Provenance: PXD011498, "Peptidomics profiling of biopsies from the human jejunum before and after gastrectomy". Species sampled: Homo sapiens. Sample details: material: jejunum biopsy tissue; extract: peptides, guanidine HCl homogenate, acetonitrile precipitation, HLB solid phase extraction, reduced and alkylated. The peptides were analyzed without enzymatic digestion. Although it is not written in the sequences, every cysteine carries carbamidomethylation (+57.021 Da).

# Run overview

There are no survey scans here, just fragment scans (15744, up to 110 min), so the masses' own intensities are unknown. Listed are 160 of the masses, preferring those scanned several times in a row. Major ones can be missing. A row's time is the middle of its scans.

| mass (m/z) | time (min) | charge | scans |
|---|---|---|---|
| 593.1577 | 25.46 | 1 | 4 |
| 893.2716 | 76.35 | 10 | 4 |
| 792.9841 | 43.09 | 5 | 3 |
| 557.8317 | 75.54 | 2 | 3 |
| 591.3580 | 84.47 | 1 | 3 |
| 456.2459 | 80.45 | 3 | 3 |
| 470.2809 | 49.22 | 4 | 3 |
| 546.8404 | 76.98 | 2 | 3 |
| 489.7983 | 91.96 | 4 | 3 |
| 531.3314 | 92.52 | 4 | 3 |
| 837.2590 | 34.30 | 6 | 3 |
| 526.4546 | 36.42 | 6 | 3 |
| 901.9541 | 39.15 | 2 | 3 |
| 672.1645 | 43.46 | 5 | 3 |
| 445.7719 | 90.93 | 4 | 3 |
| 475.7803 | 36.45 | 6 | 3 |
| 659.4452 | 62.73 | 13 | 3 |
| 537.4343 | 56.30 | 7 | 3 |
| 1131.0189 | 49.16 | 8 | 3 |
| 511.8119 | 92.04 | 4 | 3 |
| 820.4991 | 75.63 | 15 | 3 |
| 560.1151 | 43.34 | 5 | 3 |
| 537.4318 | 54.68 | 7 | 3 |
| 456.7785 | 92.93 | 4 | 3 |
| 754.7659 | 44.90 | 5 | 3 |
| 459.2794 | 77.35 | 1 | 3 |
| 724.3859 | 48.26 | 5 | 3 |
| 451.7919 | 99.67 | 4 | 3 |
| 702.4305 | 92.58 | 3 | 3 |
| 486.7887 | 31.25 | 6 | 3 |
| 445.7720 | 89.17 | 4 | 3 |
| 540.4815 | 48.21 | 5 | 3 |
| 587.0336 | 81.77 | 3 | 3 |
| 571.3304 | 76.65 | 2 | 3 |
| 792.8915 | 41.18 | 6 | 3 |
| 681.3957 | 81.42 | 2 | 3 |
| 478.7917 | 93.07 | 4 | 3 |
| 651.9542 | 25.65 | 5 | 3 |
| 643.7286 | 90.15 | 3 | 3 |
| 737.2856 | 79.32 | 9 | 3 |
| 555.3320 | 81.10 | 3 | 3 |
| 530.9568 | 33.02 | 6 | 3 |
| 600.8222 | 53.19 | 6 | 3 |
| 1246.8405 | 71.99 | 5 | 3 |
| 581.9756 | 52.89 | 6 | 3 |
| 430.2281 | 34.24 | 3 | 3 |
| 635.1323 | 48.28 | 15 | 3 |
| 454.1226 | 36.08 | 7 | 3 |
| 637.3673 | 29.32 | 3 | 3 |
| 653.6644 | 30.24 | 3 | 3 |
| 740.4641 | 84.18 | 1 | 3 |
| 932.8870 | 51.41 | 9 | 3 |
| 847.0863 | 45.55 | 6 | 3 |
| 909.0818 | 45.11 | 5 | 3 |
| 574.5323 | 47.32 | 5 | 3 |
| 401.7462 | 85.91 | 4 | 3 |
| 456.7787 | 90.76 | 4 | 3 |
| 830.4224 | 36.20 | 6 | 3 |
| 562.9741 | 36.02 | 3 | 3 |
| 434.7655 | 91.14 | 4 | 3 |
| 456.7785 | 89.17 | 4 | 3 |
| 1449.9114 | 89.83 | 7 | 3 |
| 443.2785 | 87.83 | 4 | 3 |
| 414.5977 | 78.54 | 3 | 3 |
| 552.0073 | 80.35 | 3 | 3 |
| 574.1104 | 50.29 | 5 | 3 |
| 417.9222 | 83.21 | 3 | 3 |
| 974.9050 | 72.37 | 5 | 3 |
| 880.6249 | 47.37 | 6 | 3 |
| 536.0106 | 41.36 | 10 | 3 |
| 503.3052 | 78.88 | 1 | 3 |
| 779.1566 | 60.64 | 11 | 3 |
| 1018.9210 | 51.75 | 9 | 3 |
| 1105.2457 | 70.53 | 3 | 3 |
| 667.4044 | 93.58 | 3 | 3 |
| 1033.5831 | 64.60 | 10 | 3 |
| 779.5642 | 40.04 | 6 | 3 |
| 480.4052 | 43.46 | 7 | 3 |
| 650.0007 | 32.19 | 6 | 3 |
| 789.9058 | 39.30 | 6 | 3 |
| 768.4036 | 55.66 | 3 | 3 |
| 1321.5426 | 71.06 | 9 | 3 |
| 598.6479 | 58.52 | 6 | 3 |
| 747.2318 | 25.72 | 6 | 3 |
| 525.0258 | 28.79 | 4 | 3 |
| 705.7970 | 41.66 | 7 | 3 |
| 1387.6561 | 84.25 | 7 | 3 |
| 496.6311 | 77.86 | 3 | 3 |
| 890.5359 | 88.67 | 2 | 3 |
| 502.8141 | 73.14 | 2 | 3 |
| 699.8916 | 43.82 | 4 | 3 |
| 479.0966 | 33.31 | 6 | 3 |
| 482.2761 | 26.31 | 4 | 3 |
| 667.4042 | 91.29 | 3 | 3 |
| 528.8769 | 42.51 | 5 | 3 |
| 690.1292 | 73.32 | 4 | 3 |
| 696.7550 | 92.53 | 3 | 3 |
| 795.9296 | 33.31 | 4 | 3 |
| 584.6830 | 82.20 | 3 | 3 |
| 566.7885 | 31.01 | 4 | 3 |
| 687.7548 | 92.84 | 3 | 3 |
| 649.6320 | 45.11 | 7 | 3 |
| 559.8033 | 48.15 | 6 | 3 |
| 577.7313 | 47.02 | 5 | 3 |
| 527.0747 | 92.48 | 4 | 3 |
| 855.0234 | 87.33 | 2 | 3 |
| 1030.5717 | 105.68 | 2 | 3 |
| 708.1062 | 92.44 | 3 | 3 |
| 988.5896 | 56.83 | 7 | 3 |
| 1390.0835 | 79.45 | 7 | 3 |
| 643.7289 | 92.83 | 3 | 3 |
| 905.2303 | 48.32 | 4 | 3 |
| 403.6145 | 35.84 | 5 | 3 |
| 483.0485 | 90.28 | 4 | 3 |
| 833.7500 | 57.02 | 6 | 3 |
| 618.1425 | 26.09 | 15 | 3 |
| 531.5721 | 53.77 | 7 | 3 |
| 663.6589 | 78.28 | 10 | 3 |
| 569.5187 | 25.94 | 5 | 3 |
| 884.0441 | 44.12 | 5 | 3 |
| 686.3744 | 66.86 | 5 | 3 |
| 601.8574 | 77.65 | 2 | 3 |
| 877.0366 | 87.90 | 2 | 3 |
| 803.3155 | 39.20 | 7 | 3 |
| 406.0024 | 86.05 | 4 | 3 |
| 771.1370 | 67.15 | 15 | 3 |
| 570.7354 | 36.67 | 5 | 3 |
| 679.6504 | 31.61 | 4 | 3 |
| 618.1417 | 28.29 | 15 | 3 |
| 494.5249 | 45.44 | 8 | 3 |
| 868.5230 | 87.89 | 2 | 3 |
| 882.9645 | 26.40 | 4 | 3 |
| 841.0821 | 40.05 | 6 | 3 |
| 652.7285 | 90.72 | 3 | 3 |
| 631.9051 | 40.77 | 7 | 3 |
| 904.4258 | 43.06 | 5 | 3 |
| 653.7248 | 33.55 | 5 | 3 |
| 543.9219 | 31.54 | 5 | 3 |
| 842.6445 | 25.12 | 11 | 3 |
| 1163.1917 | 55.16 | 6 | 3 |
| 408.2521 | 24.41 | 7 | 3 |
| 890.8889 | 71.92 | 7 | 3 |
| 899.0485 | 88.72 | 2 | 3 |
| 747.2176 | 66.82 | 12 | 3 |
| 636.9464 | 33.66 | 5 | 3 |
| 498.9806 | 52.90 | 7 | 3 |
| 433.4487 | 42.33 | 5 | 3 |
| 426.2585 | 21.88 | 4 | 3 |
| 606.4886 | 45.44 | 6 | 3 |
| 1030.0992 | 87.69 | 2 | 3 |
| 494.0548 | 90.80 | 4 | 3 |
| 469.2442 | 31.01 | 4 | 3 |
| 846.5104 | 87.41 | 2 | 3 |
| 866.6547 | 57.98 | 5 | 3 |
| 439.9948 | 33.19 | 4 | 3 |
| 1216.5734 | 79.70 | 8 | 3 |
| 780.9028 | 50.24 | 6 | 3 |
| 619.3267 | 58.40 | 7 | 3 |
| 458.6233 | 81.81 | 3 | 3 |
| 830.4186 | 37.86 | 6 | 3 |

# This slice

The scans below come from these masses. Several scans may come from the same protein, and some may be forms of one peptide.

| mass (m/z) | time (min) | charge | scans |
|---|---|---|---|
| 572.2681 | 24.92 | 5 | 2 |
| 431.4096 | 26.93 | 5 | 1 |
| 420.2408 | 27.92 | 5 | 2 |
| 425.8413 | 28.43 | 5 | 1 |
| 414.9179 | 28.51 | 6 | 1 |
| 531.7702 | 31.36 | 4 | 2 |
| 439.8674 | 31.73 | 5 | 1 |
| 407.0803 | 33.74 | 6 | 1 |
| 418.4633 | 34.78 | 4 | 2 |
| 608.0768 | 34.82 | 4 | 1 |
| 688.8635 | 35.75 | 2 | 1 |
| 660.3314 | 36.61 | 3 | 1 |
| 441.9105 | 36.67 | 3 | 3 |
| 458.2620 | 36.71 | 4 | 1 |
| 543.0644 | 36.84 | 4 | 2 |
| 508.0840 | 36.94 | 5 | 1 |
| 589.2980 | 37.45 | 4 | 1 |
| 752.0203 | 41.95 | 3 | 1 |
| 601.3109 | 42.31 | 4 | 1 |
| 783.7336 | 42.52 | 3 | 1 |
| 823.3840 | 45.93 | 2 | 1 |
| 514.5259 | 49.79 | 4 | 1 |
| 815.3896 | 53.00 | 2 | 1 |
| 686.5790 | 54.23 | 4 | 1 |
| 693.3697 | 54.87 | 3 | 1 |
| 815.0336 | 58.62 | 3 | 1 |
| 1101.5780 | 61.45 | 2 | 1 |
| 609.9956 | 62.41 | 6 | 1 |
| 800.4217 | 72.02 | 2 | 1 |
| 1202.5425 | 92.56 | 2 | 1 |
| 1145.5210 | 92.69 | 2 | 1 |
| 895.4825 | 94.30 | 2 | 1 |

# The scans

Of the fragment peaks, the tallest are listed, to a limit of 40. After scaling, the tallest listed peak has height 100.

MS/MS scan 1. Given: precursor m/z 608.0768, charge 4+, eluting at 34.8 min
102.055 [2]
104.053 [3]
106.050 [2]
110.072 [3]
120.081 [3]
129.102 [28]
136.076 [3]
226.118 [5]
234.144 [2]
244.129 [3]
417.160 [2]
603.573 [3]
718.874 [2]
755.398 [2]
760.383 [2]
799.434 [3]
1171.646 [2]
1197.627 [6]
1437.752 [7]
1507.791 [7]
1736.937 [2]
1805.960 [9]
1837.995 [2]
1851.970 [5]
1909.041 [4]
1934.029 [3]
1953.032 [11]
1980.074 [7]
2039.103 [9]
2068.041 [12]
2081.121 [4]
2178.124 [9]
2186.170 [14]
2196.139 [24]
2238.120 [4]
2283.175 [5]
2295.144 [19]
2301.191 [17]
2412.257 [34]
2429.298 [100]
Best match: KDFPQNAIRQRSLGPSLATDKS [fairly high, 90%]
Protein: Thioredoxin-related transmembrane protein 1 (TMX1, Q9H3N1)
Assignments: y1+ at 106.050, y2+ at 234.144, y19+ at 2039.103, y20+ at 2186.170, y21+ at 2301.191, b2+ at 244.129, b17+ at 1909.041, b18+ at 1980.074, b19+ at 2081.121, b20+ at 2196.139, y21-H2O+ at 2283.175, b2-H2O+ at 226.118, b20-H2O+ at 2178.124, prec-H2O++++ at 603.573, prec+ at 2429.298, imm(F) at 120.081

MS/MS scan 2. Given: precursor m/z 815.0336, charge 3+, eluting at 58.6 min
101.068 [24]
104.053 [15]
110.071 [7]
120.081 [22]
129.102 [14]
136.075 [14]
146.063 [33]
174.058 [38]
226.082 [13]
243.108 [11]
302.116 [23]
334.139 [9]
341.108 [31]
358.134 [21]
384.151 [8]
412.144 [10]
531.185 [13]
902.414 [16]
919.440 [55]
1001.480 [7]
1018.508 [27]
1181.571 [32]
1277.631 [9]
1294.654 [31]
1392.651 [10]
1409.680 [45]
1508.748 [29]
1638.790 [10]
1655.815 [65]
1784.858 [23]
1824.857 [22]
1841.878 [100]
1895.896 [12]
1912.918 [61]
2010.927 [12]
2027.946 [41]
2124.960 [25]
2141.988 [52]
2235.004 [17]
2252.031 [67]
Best match: (ac)-MQNDAGEFVDLYVPRKCSASN [fairly high, 90%]
Protein: Small ribosomal subunit protein eS21 (RPS21, P63220)
Assignments: y8+ at 919.440, y9+ at 1018.508, y10+ at 1181.571, y11+ at 1294.654, y12+ at 1409.680, y13+ at 1508.748, y14+ at 1655.815, y15+ at 1784.858, y16+ at 1841.878, y17+ at 1912.918, y18+ at 2027.946, y19+ at 2141.988, b1+ at 174.058, b2+ at 302.116, b4+ at 531.185, y8-NH3+ at 902.414, y9-NH3+ at 1001.480, y11-NH3+ at 1277.631, y12-NH3+ at 1392.651, y14-NH3+ at 1638.790, y16-NH3+ at 1824.857, y17-NH3+ at 1895.896, y18-NH3+ at 2010.927, y19-NH3+ at 2124.960, y20-H2O+ at 2252.031, a1+ at 146.063, internal QN at 243.108, internal GEF at 334.139, internal QND at 358.134, imm(M) at 104.053, imm(F) at 120.081, imm(Y) at 136.075

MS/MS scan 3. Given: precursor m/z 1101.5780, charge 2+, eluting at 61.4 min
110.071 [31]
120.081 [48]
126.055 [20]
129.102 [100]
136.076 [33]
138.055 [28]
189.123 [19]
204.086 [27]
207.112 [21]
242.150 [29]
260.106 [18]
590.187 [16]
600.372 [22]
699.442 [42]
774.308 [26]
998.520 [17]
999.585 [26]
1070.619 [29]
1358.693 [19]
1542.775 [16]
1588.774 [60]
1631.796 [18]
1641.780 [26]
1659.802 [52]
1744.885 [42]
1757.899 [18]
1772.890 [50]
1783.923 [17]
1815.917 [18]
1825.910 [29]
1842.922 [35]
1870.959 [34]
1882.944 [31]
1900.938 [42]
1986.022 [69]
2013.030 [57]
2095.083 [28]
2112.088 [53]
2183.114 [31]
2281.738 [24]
Best match: (ac)-TSKKLVNSVAGCADDALAGLVA [fairly high, 85%]
Protein: Triokinase/FMN cyclase (TKFC, Q3LXA3)
Assignments: y2+ at 189.123, b5+ at 600.372, b6+ at 699.442, b9+ at 999.585, b10+ at 1070.619, b15+ at 1588.774, b16+ at 1659.802, b17+ at 1772.890, b19+ at 1900.938, b16-H2O+ at 1641.780, b18-H2O+ at 1825.910, b19-H2O+ at 1882.944, b20-H2O++ at 998.520, b21-H2O+ at 2095.083, a17+ at 1744.885, internal LAG at 242.150

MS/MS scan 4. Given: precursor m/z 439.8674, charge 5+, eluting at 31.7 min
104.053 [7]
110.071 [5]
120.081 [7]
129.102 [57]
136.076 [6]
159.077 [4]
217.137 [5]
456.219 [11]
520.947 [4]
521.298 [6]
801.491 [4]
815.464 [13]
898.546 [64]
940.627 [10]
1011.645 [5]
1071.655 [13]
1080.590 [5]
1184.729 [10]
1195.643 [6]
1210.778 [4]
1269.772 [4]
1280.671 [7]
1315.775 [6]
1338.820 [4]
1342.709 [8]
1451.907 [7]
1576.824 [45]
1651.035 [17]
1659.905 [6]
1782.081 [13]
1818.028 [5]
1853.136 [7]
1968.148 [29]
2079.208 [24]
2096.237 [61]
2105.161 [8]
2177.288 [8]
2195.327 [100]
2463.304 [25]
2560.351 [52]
Best match: VKDAMAKIQAKIPGLKRKAE [high, 99%]
Protein: Reticulon-4 (RTN4, Q9NQC3)
Assignments: y7+ at 801.491, y8+ at 898.546, y9+ at 1011.645, y11+ at 1210.778, y12+ at 1338.820, y13+ at 1451.907, y15+ at 1651.035, y16+ at 1782.081, y17+ at 1853.136, y18+ at 1968.148, y19+ at 2096.237, y19-NH3+ at 2079.208, imm(M) at 104.053

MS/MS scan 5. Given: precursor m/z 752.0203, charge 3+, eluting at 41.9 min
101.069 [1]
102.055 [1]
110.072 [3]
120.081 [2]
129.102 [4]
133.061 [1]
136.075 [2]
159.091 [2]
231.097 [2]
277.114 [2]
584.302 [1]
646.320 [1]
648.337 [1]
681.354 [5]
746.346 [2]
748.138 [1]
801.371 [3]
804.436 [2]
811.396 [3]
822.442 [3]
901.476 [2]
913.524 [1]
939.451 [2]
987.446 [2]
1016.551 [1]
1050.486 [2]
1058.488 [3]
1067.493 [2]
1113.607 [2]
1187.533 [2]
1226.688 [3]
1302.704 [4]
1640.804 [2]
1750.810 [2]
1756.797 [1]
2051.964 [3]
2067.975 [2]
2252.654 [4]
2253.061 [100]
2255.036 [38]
Best match: SDDDRVIWAEQQYEKERS [fairly high, 90%]
Protein: Neuroendocrine convertase 1 (PCSK1, P29120)
Assignments: y5+ at 648.337, y6+ at 811.396, y7+ at 939.451, y8+ at 1067.493, y15+++ at 646.320, y16+ at 2051.964, b7+ at 801.371, b8+ at 987.446, b9+ at 1058.488, b10+ at 1187.533, y8-NH3+ at 1050.486, prec-NH3+++ at 746.346, imm(Q) at 101.069, imm(E) at 102.055, imm(Y) at 136.075, imm(W) at 159.091

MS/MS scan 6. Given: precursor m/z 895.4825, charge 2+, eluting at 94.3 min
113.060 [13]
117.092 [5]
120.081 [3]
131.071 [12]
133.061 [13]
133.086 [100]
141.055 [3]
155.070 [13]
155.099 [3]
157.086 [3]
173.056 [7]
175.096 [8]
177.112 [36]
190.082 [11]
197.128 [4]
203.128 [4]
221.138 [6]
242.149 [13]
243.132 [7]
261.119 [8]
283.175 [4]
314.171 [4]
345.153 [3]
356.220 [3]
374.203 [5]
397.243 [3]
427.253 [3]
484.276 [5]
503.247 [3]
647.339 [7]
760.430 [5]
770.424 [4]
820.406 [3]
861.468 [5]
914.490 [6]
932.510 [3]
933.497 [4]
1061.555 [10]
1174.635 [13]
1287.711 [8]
Best match: AAVLEYLTAEILELAGN [high, 99%]
Protein: Histone H2A type 1-B/E (H2AC4, P04908) (or a close relative)
Assignments: y1+ at 133.061, y2+ at 190.082, y3+ at 261.119, y4+ at 374.203, y5+ at 503.247, b3+ at 242.149, b5+ at 484.276, b6+ at 647.339, b7+ at 760.430, b8+ at 861.468, b9+ at 932.510, b10+ at 1061.555, b11+ at 1174.635, b12+ at 1287.711, y2-NH3+ at 173.056, b9-H2O+ at 914.490, internal AEI at 314.171, internal EIL at 356.220, internal AEIL at 427.253

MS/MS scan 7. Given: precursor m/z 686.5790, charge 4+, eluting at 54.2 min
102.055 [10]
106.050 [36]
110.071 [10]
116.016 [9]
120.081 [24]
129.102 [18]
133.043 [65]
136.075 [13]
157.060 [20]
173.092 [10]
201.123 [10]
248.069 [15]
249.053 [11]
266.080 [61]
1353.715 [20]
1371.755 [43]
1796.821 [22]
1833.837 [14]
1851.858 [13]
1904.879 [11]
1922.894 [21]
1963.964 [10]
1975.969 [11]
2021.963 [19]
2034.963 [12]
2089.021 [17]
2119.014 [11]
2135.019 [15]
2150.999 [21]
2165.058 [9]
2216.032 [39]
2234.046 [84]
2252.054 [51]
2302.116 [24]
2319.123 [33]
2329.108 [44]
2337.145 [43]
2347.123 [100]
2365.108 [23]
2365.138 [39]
Best match: EASNCFAIRHFENKFAVETLICS [fairly high, 90%]
Protein: Integral membrane protein 2B (ITM2B, Q9Y287)
Assignments: y1+ at 106.050, y2+ at 266.080, b15+ at 1851.858, b16+ at 1922.894, b17+ at 2021.963, b18+ at 2150.999, b19+ at 2252.054, b20+ at 2365.138, y2-H2O+ at 248.069, b15-H2O+ at 1833.837, b16-H2O+ at 1904.879, b19-H2O+ at 2234.046, b20-H2O+ at 2347.123, a1+ at 102.055, a2+ at 173.092, a20+ at 2337.145, imm(H) at 110.071, imm(F) at 120.081, imm(C(cam)) at 133.043

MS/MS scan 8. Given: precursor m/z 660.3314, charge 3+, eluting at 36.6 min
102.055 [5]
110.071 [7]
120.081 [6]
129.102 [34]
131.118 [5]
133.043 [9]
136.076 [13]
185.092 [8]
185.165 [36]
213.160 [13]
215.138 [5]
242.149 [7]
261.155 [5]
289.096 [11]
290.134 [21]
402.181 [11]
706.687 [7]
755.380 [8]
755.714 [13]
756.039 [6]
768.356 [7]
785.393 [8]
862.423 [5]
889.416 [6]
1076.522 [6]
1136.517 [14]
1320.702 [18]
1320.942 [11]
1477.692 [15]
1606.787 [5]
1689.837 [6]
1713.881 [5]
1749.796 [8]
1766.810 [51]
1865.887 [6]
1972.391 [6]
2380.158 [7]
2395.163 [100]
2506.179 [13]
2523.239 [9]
Best match: LVCQLYQGKKPDVCPSS [fairly high, 90%]
Protein: Gamma-interferon-inducible lysosomal thiol reductase (IFI30, P13284)
Assignments: y3+ at 290.134, y14+ at 1606.787, y15+ at 1766.810, y16+ at 1865.887, b2+ at 213.160, b14+ at 1689.837, y15-NH3+ at 1749.796, a2+ at 185.165, internal CQL at 402.181, imm(C(cam)) at 133.043, imm(Y) at 136.076

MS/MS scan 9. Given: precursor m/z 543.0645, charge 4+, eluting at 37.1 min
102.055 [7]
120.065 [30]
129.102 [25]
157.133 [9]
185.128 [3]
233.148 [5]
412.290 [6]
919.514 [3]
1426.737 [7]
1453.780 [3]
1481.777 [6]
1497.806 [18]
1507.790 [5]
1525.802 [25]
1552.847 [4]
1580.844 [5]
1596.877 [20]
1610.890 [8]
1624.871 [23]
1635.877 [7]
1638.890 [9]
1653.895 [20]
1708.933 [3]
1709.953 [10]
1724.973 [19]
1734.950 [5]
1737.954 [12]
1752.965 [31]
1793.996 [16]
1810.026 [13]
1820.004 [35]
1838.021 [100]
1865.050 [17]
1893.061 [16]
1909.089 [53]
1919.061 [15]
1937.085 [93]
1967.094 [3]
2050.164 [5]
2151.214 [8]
Best match: ALKVSQLQERTGRTAPTVIT [fairly high, 90%]
Protein: Phosphoglucomutase-1 (PGM1, P36871)
Assignments: y1+ at 120.065, y2+ at 233.148, b2+ at 185.128, b4+ at 412.290, b17+ at 1838.021, b17++ at 919.514, b18+ at 1937.085, b19+ at 2050.164, y1-H2O+ at 102.055, y15-NH3+ at 1653.895, y18-H2O+ at 1967.094, b17-H2O+ at 1820.004, b18-H2O+ at 1919.061, a2+ at 157.133, a17+ at 1810.026, a18+ at 1909.089

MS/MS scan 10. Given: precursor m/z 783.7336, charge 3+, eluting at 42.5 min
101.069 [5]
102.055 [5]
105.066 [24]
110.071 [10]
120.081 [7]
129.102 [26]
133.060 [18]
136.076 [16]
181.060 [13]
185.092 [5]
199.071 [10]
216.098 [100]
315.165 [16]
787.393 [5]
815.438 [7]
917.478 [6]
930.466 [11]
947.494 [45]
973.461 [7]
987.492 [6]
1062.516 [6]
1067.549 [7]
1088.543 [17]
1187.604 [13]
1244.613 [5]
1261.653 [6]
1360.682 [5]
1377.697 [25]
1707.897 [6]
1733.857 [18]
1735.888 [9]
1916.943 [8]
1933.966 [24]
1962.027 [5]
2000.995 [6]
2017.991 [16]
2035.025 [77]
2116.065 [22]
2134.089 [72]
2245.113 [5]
Best match: SQVTTVCQALAKDPKLQQGYN [fairly high, 90%]
Protein: Palmitoyl-protein thioesterase 1 (PPT1, P50897)
Assignments: y1+ at 133.060, y8+ at 947.494, y9+ at 1062.516, y11+ at 1261.653, y15+ at 1733.857, y17+ at 1933.966, y18+ at 2035.025, y19+ at 2134.089, y19++ at 1067.549, b2+ at 216.098, b3+ at 315.165, b10+ at 1088.543, y8-NH3+ at 930.466, y11-NH3+ at 1244.613, y17-NH3+ at 1916.943, y18-NH3+ at 2017.991, y19-H2O+ at 2116.065, y20-NH3+ at 2245.113, b2-NH3+ at 199.071, imm(Y) at 136.076

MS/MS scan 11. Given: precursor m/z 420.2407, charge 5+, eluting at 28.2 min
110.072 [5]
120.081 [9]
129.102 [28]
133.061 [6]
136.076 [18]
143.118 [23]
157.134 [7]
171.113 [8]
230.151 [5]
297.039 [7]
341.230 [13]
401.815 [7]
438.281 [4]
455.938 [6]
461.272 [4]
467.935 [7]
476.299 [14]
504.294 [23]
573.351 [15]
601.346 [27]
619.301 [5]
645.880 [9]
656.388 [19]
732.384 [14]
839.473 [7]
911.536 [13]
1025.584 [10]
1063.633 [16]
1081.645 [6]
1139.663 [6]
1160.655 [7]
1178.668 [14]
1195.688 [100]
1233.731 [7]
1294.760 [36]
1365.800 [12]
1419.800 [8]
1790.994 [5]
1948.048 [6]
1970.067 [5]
Best match: ALRYPMAVGLNKGHKVTKN [high, 99%]
Protein: Large ribosomal subunit protein eL36 (RPL36, Q9Y3U8)
Assignments: y1+ at 133.061, y4+ at 461.272, y8+ at 911.536, y9+ at 1025.584, y11+ at 1195.688, y12+ at 1294.760, y13+ at 1365.800, y13+++ at 455.938, b3+ at 341.230, b4+ at 504.294, b5+ at 601.346, b6+ at 732.384, y11-NH3+ at 1178.668, a2+ at 157.134, a4+ at 476.299, a5+ at 573.351, internal AV-CO at 143.118, internal AV at 171.113, internal TK at 230.151, imm(H) at 110.072, imm(Y) at 136.076

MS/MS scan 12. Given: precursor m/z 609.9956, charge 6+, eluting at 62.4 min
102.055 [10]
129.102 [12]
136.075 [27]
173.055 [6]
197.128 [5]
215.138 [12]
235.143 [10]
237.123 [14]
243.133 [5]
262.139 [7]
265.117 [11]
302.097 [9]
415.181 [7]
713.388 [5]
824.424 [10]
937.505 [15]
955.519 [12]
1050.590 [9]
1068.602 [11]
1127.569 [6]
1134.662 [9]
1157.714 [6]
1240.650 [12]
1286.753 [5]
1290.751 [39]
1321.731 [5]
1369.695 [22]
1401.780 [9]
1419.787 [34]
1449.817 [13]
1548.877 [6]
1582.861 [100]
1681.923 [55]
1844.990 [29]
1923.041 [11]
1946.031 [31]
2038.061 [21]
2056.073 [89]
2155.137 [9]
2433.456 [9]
Best match: no reliable match

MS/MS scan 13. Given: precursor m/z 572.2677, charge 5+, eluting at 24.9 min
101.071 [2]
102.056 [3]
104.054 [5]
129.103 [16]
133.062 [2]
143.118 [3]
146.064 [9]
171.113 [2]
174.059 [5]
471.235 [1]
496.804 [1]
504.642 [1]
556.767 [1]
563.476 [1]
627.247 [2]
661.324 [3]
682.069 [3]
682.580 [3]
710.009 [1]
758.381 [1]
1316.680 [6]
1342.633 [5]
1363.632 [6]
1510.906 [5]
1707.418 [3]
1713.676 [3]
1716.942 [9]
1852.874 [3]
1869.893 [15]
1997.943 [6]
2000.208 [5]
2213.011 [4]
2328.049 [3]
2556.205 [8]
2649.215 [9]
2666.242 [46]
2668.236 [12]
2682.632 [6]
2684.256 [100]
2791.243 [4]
Best match: (ac)-MQRADSEQPSKRPRCDDSPRTPSN [fairly high, 90%]
Protein: Deoxynucleoside triphosphate triphosphohydrolase SAMHD1 (SAMHD1, Q9Y3Z3)
Assignments: y1+ at 133.062, y7+ at 758.381, y17+ at 1997.943, y22+ at 2556.205, y23+ at 2684.256, y23++ at 1342.633, b1+ at 174.059, b15+ at 1869.893, y23-H2O+ at 2666.242, b15-NH3+ at 1852.874, a1+ at 146.064, internal QRAD at 471.235, imm(Q) at 101.071, imm(E) at 102.056, imm(M) at 104.054

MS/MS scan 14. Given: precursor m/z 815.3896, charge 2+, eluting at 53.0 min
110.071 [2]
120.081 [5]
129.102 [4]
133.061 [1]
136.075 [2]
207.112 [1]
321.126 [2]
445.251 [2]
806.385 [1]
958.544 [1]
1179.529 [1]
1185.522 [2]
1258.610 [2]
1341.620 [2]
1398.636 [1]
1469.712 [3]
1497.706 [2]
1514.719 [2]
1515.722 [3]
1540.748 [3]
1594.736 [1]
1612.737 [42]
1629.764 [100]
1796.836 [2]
Best match: (ac)-MFLTRSEYDRGVN [fairly high, 90%]
Protein: Proteasome subunit alpha type-5 (PSMA5, P28066)
Assignments: y1+ at 133.061, y4+ at 445.251, b2+ at 321.126, b9+ at 1185.522, b10+ at 1341.620, b11+ at 1398.636, b12+ at 1497.706, y10-NH3+ at 1179.529, a12+ at 1469.712, prec-H2O++ at 806.385, prec+ at 1629.764, imm(F) at 120.081, imm(Y) at 136.075

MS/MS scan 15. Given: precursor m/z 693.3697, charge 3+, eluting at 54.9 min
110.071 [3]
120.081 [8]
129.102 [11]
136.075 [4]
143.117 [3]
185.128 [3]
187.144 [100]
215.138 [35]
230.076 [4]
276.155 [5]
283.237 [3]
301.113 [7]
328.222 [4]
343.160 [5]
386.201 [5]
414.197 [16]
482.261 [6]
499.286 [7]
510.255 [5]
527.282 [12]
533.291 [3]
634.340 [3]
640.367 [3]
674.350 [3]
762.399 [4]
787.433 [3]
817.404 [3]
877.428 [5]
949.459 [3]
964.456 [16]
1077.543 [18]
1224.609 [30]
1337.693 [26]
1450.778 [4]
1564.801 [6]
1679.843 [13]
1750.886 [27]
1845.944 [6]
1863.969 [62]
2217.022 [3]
Best match: TIIADNIIFLSDQTKEKE [high, 99%]
Protein: Single-stranded DNA-binding protein, mitochondrial (SSBP1, Q04837)
Assignments: y2+ at 276.155, y4+ at 533.291, y5+ at 634.340, y6+ at 762.399, y7+ at 877.428, y8+ at 964.456, y9+ at 1077.543, y10+ at 1224.609, y11+ at 1337.693, y12+ at 1450.778, y14+ at 1679.843, y15+ at 1750.886, y16+ at 1863.969, b2+ at 215.138, b3+ at 328.222, y16-H2O+ at 1845.944, a2+ at 187.144, internal IA at 185.128, internal DN at 230.076, internal ADN at 301.113, internal DNI at 343.160, internal IADN at 414.197, imm(F) at 120.081

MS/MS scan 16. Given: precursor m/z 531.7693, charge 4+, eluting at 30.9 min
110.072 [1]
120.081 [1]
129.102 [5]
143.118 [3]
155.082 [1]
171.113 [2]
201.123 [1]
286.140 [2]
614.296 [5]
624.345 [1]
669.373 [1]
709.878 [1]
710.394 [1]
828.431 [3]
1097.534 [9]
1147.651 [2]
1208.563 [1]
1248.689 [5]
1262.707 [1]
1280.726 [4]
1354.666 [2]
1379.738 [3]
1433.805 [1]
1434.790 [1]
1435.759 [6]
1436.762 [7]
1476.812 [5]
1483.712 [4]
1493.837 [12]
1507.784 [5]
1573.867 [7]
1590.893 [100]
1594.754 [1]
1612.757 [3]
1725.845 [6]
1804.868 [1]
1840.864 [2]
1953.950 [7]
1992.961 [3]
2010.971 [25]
Best match: LGLDLEEKEPGDHERAKST [high, 99%]
Protein: Small integral membrane protein 24 (SMIM24, O75264)
Assignments: y7+ at 828.431, y10+ at 1097.534, y12+ at 1354.666, y13+ at 1483.712, y14+ at 1612.757, y15+ at 1725.845, y16+ at 1840.864, y16+++ at 614.296, y17+ at 1953.950, y18+ at 2010.971, b2+ at 171.113, y11-H2O+ at 1208.563, y14-H2O+ at 1594.754, y18-H2O+ at 1992.961, a2+ at 143.118, internal GLD at 286.140, imm(H) at 110.072

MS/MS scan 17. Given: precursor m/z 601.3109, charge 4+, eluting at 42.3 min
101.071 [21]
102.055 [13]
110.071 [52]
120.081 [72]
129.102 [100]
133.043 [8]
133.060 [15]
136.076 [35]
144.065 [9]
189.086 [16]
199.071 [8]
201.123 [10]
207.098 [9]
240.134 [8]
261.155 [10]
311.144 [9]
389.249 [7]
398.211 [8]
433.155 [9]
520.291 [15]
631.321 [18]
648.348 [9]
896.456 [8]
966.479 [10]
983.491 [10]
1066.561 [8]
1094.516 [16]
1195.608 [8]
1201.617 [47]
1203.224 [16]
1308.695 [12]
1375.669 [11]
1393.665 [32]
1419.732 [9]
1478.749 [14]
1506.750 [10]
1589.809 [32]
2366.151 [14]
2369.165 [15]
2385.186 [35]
Best match: DTQEKLNHQLEGLTFQMKKN [high, 99%]
Protein: Apolipoprotein A-IV (APOA4, P06727)
Assignments: y1+ at 133.060, y2+ at 261.155, y3+ at 389.249, y4+ at 520.291, y5+ at 648.348, y6++ at 398.211, y7+ at 896.456, y9+ at 1066.561, y10+ at 1195.608, y11+ at 1308.695, b9+ at 1094.516, b12+ at 1393.665, b13+ at 1506.750, y5-NH3+ at 631.321, y12-NH3+ at 1419.732, b2-H2O+ at 199.071, a2+ at 189.086, a13+ at 1478.749, imm(Q) at 101.071, imm(E) at 102.055, imm(H) at 110.071, imm(F) at 120.081

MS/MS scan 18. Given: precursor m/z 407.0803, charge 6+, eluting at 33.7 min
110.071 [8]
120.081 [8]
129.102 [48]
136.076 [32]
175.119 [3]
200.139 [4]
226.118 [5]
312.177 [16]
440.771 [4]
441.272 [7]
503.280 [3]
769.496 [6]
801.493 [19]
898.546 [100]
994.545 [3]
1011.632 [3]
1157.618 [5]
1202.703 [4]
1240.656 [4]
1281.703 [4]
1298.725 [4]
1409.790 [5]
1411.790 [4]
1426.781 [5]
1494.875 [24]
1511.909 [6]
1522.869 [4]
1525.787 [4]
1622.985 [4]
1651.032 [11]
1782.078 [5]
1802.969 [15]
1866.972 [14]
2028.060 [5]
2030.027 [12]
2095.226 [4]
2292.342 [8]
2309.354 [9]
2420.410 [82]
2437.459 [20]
Relative to scan 4, this peptide measures about 242.14 Da heavier. Shared peaks include scan 4's y7+, y8+, y9+, y15+ and y16+.
Best match: KNVKDAMAKIQAKIPGLKRKAE [fairly high, 90%]
Protein: Reticulon-4 (RTN4, Q9NQC3)
Assignments: y7+ at 801.493, y8+ at 898.546, y9+ at 1011.632, y15+ at 1651.032, y16+ at 1782.078, y21+ at 2309.354, b12+ at 1298.725, y8-H2O++ at 440.771, b2-NH3+ at 226.118, b12-NH3+ at 1281.703, b13-NH3+ at 1409.790, b14-NH3+ at 1522.869

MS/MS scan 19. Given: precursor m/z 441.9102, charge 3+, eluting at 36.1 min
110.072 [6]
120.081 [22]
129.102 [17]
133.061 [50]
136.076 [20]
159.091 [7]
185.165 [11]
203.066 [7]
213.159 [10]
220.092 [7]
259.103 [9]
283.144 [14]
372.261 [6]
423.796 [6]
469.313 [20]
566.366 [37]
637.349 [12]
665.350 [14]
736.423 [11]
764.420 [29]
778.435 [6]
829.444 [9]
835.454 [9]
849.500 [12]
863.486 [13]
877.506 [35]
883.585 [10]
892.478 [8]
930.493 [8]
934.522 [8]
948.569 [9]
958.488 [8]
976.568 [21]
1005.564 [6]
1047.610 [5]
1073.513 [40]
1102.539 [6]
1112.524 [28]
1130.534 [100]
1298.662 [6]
Best match: GGKHWVVIVAGSN [high, 99%]
Protein: Legumain (LGMN, Q99538)
Assignments: y1+ at 133.061, y2+ at 220.092, b6+ at 665.350, b7+ at 764.420, b8+ at 877.506, b9+ at 976.568, b10+ at 1047.610, y2-NH3+ at 203.066, y3-H2O+ at 259.103, a7+ at 736.423, imm(H) at 110.072, imm(W) at 159.091

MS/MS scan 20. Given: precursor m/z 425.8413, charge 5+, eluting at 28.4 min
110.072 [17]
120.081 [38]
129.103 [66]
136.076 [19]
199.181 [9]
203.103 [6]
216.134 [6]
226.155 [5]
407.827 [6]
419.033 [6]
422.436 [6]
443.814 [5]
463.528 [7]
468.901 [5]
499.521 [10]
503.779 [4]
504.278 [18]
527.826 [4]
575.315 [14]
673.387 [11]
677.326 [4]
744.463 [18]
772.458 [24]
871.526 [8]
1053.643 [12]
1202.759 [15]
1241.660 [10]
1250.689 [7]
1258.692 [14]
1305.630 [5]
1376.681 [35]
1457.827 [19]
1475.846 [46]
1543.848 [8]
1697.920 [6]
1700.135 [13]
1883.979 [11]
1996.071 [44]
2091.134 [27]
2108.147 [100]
Best match: KAEVHESYKHLKSLQSKL [low, 60%]
Protein: Peroxisomal acyl-coenzyme A oxidase 1 (ACOX1, Q15067), if the peptide is right
Assignments: y9+ at 1053.643, y14+ at 1697.920, y13-NH3+ at 1543.848, b6-NH3+ at 677.326, prec-NH3^5 at 422.436, imm(H) at 110.072, imm(Y) at 136.076

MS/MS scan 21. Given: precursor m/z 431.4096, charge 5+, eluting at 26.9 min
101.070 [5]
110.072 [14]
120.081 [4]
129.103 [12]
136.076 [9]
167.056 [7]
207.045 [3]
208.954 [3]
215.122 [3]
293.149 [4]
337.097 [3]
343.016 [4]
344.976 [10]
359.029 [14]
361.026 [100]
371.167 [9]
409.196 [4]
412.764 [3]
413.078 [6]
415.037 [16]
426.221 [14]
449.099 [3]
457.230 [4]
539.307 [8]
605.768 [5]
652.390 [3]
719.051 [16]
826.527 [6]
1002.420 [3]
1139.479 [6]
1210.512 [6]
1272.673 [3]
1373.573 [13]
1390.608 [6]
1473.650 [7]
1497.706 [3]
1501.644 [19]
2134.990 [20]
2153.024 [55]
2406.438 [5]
Best match: YRHQADACHAYQIIHRN [high, 99%]
Protein: Legumain (LGMN, Q99538)
Assignments: y3+ at 426.221, y4+ at 539.307, y5+ at 652.390, y12+ at 1497.706, b3+ at 457.230, b4++ at 293.149, b8+ at 1002.420, b9+ at 1139.479, b10+ at 1210.512, b10++ at 605.768, b11+ at 1373.573, b12+ at 1501.644, y3-NH3+ at 409.196, a12+ at 1473.650, prec+ at 2153.024, imm(Q) at 101.070, imm(H) at 110.072, imm(Y) at 136.076

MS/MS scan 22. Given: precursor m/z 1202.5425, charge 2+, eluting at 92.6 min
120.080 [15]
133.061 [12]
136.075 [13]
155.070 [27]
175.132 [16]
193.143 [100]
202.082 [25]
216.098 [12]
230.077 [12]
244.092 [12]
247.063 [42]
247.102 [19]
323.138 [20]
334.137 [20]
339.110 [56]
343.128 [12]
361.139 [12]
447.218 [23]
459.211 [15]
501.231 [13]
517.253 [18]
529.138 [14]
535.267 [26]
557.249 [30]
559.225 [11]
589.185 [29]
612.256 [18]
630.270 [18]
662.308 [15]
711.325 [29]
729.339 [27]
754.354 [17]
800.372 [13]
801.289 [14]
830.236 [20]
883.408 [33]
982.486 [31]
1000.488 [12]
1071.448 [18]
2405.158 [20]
Best match: EVSADQVATVMWDYFSQLSNN [fairly high, 90%]
Protein: Apolipoprotein A-IV (APOA4, P06727)
Assignments: y1+ at 133.061, y2+ at 247.102, y3+ at 334.137, y4+ at 447.218, y6+ at 662.308, b6+ at 630.270, b7+ at 729.339, b8+ at 800.372, b10+ at 1000.488, y2-NH3+ at 230.077, b6-H2O+ at 612.256, b7-H2O+ at 711.325, b9-H2O+ at 883.408, b10-H2O+ at 982.486, imm(F) at 120.080, imm(Y) at 136.075

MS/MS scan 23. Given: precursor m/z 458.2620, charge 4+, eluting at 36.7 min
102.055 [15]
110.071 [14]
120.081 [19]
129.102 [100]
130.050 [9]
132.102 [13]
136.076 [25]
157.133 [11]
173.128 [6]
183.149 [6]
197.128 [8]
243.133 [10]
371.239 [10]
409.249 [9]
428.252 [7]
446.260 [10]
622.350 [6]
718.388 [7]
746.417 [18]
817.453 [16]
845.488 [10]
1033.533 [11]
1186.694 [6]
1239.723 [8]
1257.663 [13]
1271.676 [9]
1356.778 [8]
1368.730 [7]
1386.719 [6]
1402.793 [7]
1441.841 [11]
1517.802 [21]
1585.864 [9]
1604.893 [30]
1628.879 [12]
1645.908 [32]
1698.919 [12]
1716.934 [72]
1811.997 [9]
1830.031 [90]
Best match: LAKDSEKLKEEIGKEL [high, 99%]
Protein: Apolipoprotein A-IV (APOA4, P06727)
Assignments: y1+ at 132.102, y4+ at 446.260, y10+ at 1186.694, y12+ at 1402.793, y13+ at 1517.802, y14+ at 1645.908, y15+ at 1716.934, b4+ at 428.252, b11+ at 1271.676, b15+ at 1698.919, y2-H2O+ at 243.133, y14-NH3+ at 1628.879, a2+ at 157.133, imm(E) at 102.055

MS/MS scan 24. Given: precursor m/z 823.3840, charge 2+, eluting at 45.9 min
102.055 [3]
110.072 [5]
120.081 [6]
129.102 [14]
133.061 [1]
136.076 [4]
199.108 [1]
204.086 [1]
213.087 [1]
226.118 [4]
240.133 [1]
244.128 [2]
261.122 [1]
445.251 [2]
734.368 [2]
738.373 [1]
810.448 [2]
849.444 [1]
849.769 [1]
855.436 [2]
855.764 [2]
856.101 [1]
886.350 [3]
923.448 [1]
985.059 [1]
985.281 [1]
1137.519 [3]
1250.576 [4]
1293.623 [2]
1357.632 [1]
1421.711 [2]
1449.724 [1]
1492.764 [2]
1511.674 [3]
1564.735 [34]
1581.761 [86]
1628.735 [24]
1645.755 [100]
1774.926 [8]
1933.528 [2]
Compared with scan 14, the neutral mass is about 15.99 Da heavier. The peaks in common include scan 14's y1+ and y4+. Shifted by that mass: scan 14's b10+ to 1357.632.
Best match: (ac)-M(ox)FLTRSEYDRGVN [fairly high, 90%]
Protein: Proteasome subunit alpha type-5 (PSMA5, P28066)
Assignments: y1+ at 133.061, y4+ at 445.251, b10+ at 1357.632, b9-CH4SO+ at 1137.519, b10-CH4SO+ at 1293.623, prec+ at 1645.755, imm(E) at 102.055, imm(F) at 120.081, imm(Y) at 136.076

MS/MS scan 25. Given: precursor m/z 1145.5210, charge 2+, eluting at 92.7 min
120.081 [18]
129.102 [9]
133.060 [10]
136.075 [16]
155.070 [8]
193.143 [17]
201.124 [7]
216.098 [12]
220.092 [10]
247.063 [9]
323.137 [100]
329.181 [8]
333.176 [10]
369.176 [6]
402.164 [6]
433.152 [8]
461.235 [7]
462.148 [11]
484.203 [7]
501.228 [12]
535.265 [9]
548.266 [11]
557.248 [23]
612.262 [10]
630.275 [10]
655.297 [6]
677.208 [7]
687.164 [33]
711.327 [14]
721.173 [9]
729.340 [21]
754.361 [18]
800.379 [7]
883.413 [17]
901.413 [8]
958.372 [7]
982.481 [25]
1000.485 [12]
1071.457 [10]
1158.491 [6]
Relative to scan 22, the neutral mass is about 114.04 Da lighter. Shared peaks include scan 22's b6+, b7+, b8+, b10+ and y1+. Shifted by that mass: that scan's y3+ to 220.092 (y2+ here), y4+ to 333.176 (y3+ here), y6+ to 548.266 (y5+ here).
Best match: EVSADQVATVMWDYFSQLSN [high, 99%]
Protein: Apolipoprotein A-IV (APOA4, P06727)
Assignments: y1+ at 133.060, y2+ at 220.092, y3+ at 333.176, y4+ at 461.235, y5+ at 548.266, b6+ at 630.275, b7+ at 729.340, b8+ at 800.379, b9+ at 901.413, b10+ at 1000.485, b4-H2O+ at 369.176, b5-H2O+ at 484.203, b6-H2O+ at 612.262, b7-H2O+ at 711.327, b9-H2O+ at 883.413, b10-H2O+ at 982.481, a2+ at 201.124, internal SQ at 216.098, internal SQL at 329.181, internal SADQ at 402.164, internal MWD at 433.152, imm(F) at 120.081, imm(Y) at 136.075

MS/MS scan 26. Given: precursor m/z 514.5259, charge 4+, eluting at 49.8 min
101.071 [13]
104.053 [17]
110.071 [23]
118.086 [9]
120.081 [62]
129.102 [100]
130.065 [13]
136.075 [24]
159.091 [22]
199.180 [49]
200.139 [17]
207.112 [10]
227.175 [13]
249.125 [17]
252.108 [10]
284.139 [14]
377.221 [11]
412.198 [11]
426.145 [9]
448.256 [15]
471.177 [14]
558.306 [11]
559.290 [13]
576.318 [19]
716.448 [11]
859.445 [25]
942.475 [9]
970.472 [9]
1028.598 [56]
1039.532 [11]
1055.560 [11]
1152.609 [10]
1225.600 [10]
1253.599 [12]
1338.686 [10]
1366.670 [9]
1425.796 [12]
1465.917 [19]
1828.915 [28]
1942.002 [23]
Best match: ILGGHLDAKGSFPWQAKMV [fairly high, 90%]
Protein: Haptoglobin (HP, P00738) (or a close relative)
Assignments: y1+ at 118.086, y2+ at 249.125, y3+ at 377.221, y4+ at 448.256, y5+ at 576.318, y7+ at 859.445, y17+ at 1828.915, y18+ at 1942.002, b2+ at 227.175, y5-NH3+ at 559.290, a2+ at 199.180, internal AK at 200.139, internal GGH at 252.108, internal PW at 284.139, internal PWQ at 412.198, imm(Q) at 101.071, imm(M) at 104.053, imm(H) at 110.071, imm(F) at 120.081, imm(W) at 159.091

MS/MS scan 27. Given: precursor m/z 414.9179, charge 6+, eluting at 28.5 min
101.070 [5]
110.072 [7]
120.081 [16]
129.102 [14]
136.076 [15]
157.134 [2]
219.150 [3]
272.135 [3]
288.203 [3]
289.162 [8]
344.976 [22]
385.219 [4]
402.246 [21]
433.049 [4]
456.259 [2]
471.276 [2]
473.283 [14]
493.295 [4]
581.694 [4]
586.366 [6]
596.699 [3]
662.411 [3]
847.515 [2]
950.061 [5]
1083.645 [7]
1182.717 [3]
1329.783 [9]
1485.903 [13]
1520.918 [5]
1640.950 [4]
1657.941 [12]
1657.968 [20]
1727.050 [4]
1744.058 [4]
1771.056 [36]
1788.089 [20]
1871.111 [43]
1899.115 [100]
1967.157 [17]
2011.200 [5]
Best match: AARDNKKTRIIPRHLQLAIRN [fairly high, 90%]
Protein: Histone H2A type 1-B/E (H2AC4, P04908) (or a close relative)
Assignments: y2+ at 289.162, y3+ at 402.246, y4+ at 473.283, y5+ at 586.366, b13+ at 1520.918, b14+ at 1657.968, b15+ at 1771.056, b16+ at 1899.115, b16++ at 950.061, y2-NH3+ at 272.135, y3-NH3+ at 385.219, y4-NH3+ at 456.259, b14-NH3+ at 1640.950, a16+ at 1871.111, imm(Q) at 101.070, imm(H) at 110.072

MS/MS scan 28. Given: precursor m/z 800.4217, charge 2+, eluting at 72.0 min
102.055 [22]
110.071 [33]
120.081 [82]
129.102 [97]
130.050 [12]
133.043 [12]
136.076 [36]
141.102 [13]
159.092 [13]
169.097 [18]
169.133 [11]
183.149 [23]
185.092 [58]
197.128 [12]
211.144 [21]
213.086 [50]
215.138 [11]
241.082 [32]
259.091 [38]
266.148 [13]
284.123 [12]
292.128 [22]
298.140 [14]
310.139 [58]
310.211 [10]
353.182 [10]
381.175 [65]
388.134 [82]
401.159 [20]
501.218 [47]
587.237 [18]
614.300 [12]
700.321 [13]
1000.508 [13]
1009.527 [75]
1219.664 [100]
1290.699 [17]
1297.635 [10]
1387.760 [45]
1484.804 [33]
Best match: DPPAPLPLVIWHGMG [high, 99%]
Protein: Palmitoyl-protein thioesterase 1 (PPT1, P50897)
Assignments: y4+ at 401.159, y5+ at 587.237, y6+ at 700.321, y9+ at 1009.527, y11+ at 1219.664, y12+ at 1290.699, y13+ at 1387.760, y14+ at 1484.804, b2+ at 213.086, b3+ at 310.139, b4+ at 381.175, b3-H2O+ at 292.128, a2+ at 185.092, a4+ at 353.182, internal PA-CO at 141.102, internal PA at 169.097, internal PL-CO at 183.149, internal PL at 211.144, internal PPA at 266.148, internal PLV at 310.211, imm(H) at 110.071, imm(W) at 159.092

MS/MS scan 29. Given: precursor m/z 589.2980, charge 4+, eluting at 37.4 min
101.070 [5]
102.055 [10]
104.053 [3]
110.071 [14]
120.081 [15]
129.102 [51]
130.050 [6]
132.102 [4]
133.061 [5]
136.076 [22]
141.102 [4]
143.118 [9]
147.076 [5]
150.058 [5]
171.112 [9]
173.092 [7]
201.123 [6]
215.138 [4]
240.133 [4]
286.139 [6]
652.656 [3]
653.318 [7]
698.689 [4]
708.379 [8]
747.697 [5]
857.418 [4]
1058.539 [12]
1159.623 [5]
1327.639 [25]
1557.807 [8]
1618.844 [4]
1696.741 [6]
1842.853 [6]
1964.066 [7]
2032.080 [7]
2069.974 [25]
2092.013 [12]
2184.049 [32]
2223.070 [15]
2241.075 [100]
Compared with scan 16, this peptide measures about 230.11 Da heavier. The peaks in common include that scan's b2+. Moved by the same mass: scan 16's y7+ to 1058.539 (y9+ here), y10+ to 1327.639 (y12+ here), y14+ to 1842.853 (y16+ here), y17+ to 2184.049 (y19+ here), y18+ to 2241.075 (y20+ here).
Best match: LGLDLEEKEPGDHERAKSTVM [fairly high, 90%]
Protein: Small integral membrane protein 24 (SMIM24, O75264)
Assignments: y1+ at 150.058, y9+ at 1058.539, y12+ at 1327.639, y15++ at 857.418, y16+ at 1842.853, y17+++ at 652.656, y19+ at 2184.049, y20+ at 2241.075, y20+++ at 747.697, b2+ at 171.112, y20-H2O+ at 2223.070, a2+ at 143.118, internal TV at 201.123, internal GLD at 286.139, imm(E) at 102.055, imm(M) at 104.053, imm(H) at 110.071

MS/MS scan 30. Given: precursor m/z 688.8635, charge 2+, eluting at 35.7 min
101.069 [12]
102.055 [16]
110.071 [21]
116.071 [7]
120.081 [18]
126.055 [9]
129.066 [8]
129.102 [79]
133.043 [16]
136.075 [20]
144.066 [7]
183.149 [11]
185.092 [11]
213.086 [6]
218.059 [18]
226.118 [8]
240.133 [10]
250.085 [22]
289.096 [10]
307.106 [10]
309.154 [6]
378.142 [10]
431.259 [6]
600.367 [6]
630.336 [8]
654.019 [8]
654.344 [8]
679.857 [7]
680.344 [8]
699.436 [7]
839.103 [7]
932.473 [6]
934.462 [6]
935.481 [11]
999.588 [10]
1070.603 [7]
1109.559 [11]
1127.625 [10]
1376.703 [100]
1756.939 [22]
Against scan 3, the neutral mass is about 825.43 Da lighter. The peaks in common include that scan's b5+, b6+, b9+ and b10+.
Best match: (ac)-TSKKLVNSVAGCA [high, 99%]
Protein: Triokinase/FMN cyclase (TKFC, Q3LXA3)
Assignments: y2+ at 250.085, y3+ at 307.106, y4+ at 378.142, b1+ at 144.066, b5+ at 600.367, b6+ at 699.436, b9+ at 999.588, b10+ at 1070.603, b11+ at 1127.625, y3-H2O+ at 289.096, b2-H2O+ at 213.086, a1+ at 116.071, prec-H2O++ at 679.857, prec-NH3++ at 680.344, prec+ at 1376.703, imm(C(cam)) at 133.043

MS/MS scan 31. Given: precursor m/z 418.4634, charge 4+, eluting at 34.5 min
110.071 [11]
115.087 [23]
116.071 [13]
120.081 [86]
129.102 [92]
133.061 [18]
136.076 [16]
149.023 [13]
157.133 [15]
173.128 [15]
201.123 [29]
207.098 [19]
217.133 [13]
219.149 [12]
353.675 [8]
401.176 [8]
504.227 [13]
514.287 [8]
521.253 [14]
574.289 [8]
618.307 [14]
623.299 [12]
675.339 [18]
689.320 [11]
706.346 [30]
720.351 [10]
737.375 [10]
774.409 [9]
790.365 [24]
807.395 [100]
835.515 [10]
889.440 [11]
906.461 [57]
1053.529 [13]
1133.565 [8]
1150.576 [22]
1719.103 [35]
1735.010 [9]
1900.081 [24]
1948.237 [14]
Best match: MKFNPFVTSDRSKN [fairly high, 90%]
Protein: Ribosomal protein uL24-like (RPL26L1, Q9UNX3) (or a close relative)
Assignments: y1+ at 133.061, y6+ at 706.346, y6++ at 353.675, y7+ at 807.395, y8+ at 906.461, y9+ at 1053.529, y10+ at 1150.576, b4+ at 521.253, b5+ at 618.307, y6-NH3+ at 689.320, y7-NH3+ at 790.365, y8-NH3+ at 889.440, y10-NH3+ at 1133.565, b4-NH3+ at 504.227, internal VT-CO at 173.128, internal VT at 201.123, imm(F) at 120.081

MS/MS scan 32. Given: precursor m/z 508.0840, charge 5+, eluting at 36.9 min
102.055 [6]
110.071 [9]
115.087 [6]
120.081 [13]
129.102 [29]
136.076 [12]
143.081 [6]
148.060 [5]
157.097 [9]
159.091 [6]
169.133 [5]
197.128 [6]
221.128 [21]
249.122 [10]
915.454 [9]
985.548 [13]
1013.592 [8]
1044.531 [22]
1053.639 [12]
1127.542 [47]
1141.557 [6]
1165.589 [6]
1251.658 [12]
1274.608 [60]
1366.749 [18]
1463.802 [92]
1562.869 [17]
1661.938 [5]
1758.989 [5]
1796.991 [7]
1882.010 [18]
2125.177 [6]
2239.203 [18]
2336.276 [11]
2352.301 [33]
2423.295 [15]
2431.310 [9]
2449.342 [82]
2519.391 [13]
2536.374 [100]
Best match: SPLNKAEVHESYKHLKSLQSKL [fairly high, 90%]
Protein: Peroxisomal acyl-coenzyme A oxidase 1 (ACOX1, Q15067)
Assignments: y9+ at 1053.639, y15+ at 1796.991, y18+ at 2125.177, y19+ at 2239.203, y20+ at 2352.301, y21+ at 2449.342, y21-H2O+ at 2431.310, a2+ at 157.097, prec+ at 2536.374, imm(E) at 102.055, imm(H) at 110.071, imm(Y) at 136.076

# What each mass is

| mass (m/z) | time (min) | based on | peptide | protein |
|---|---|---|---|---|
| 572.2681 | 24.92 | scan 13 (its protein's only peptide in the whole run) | (ac)-MQRADSEQPSKRPRCDDSPRTPSN | SAMHD1 (rests on one peptide) |
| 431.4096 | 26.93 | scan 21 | YRHQADACHAYQIIHRN | LGMN |
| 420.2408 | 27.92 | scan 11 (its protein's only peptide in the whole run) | ALRYPMAVGLNKGHKVTKN | RPL36 (rests on one peptide) |
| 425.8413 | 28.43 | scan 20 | KAEVHESYKHLKSLQSKL (uncertain) | ACOX1, if the peptide is right |
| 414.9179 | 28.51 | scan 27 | AARDNKKTRIIPRHLQLAIRN | H2AC4 (or a close relative) |
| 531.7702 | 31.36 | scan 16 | LGLDLEEKEPGDHERAKST | SMIM24 |
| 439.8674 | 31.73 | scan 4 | VKDAMAKIQAKIPGLKRKAE | RTN4 |
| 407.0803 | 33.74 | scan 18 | KNVKDAMAKIQAKIPGLKRKAE | RTN4 |
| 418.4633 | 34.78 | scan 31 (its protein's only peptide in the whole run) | MKFNPFVTSDRSKN | RPL26L1 (or a close relative) (rests on one peptide) |
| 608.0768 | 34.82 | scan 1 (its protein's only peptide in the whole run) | KDFPQNAIRQRSLGPSLATDKS | TMX1 (rests on one peptide) |
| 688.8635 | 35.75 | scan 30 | (ac)-TSKKLVNSVAGCA | TKFC |
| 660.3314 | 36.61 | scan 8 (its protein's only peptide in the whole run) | LVCQLYQGKKPDVCPSS | IFI30 (rests on one peptide) |
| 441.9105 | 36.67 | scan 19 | GGKHWVVIVAGSN | LGMN |
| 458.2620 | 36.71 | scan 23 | LAKDSEKLKEEIGKEL | APOA4 |
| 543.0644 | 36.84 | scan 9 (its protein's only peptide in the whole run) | ALKVSQLQERTGRTAPTVIT | PGM1 (rests on one peptide) |
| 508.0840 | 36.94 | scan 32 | SPLNKAEVHESYKHLKSLQSKL | ACOX1 |
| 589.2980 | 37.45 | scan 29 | LGLDLEEKEPGDHERAKSTVM | SMIM24 |
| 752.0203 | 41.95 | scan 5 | SDDDRVIWAEQQYEKERS | PCSK1 |
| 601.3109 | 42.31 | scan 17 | DTQEKLNHQLEGLTFQMKKN | APOA4 |
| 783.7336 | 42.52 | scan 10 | SQVTTVCQALAKDPKLQQGYN | PPT1 |
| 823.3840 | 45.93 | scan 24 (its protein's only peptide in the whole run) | (ac)-M(ox)FLTRSEYDRGVN | PSMA5 (rests on one peptide) |
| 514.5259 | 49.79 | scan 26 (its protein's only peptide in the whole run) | ILGGHLDAKGSFPWQAKMV | HP (or a close relative) (rests on one peptide) |
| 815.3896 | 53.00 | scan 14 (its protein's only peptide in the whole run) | (ac)-MFLTRSEYDRGVN | PSMA5 (rests on one peptide) |
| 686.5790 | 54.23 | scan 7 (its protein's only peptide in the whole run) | EASNCFAIRHFENKFAVETLICS | ITM2B (rests on one peptide) |
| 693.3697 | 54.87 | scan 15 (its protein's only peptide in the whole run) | TIIADNIIFLSDQTKEKE | SSBP1 (rests on one peptide) |
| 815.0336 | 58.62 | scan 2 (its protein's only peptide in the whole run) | (ac)-MQNDAGEFVDLYVPRKCSASN | RPS21 (rests on one peptide) |
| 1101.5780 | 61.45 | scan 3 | (ac)-TSKKLVNSVAGCADDALAGLVA | TKFC |
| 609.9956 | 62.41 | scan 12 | unlabelled | - |
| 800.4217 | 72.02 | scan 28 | DPPAPLPLVIWHGMG | PPT1 |
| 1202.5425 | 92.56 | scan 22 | EVSADQVATVMWDYFSQLSNN | APOA4 |
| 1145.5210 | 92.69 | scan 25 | EVSADQVATVMWDYFSQLSN | APOA4 |
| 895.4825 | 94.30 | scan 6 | AAVLEYLTAEILELAGN | H2AC4 (or a close relative) |

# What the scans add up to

- Scans 3 and 30: 2 peptides of Triokinase/FMN cyclase (TKFC, Q3LXA3). These scans cover residues 2-23 of its 575 residues.
- Scans 4 and 18: 2 peptides of Reticulon-4 (RTN4, Q9NQC3). These scans cover residues 1171-1192 of its 1192 residues.
- Scans 6 and 27: 2 peptides of Histone H2A type 1-B/E (H2AC4, P04908). These scans cover residues 53-90 of its 130 residues. Each could also come from a close relative.
- Scans 10 and 28: 2 peptides of Palmitoyl-protein thioesterase 1 (PPT1, P50897). These scans cover residues 28-42 and 90-110 of its 306 residues.
- Scans 16 and 29: 2 peptides of Small integral membrane protein 24 (SMIM24, O75264). These scans cover residues 110-130 of its 130 residues.
- Scans 17, 22, 23 and 25: 4 peptides of Apolipoprotein A-IV (APOA4, P06727). These scans cover residues 21-41, 91-106 and 229-248 of its 396 residues.
- Scans 19 and 21: 2 peptides of Legumain (LGMN, Q99538). These scans cover residues 26-38 and 43-59 of its 433 residues.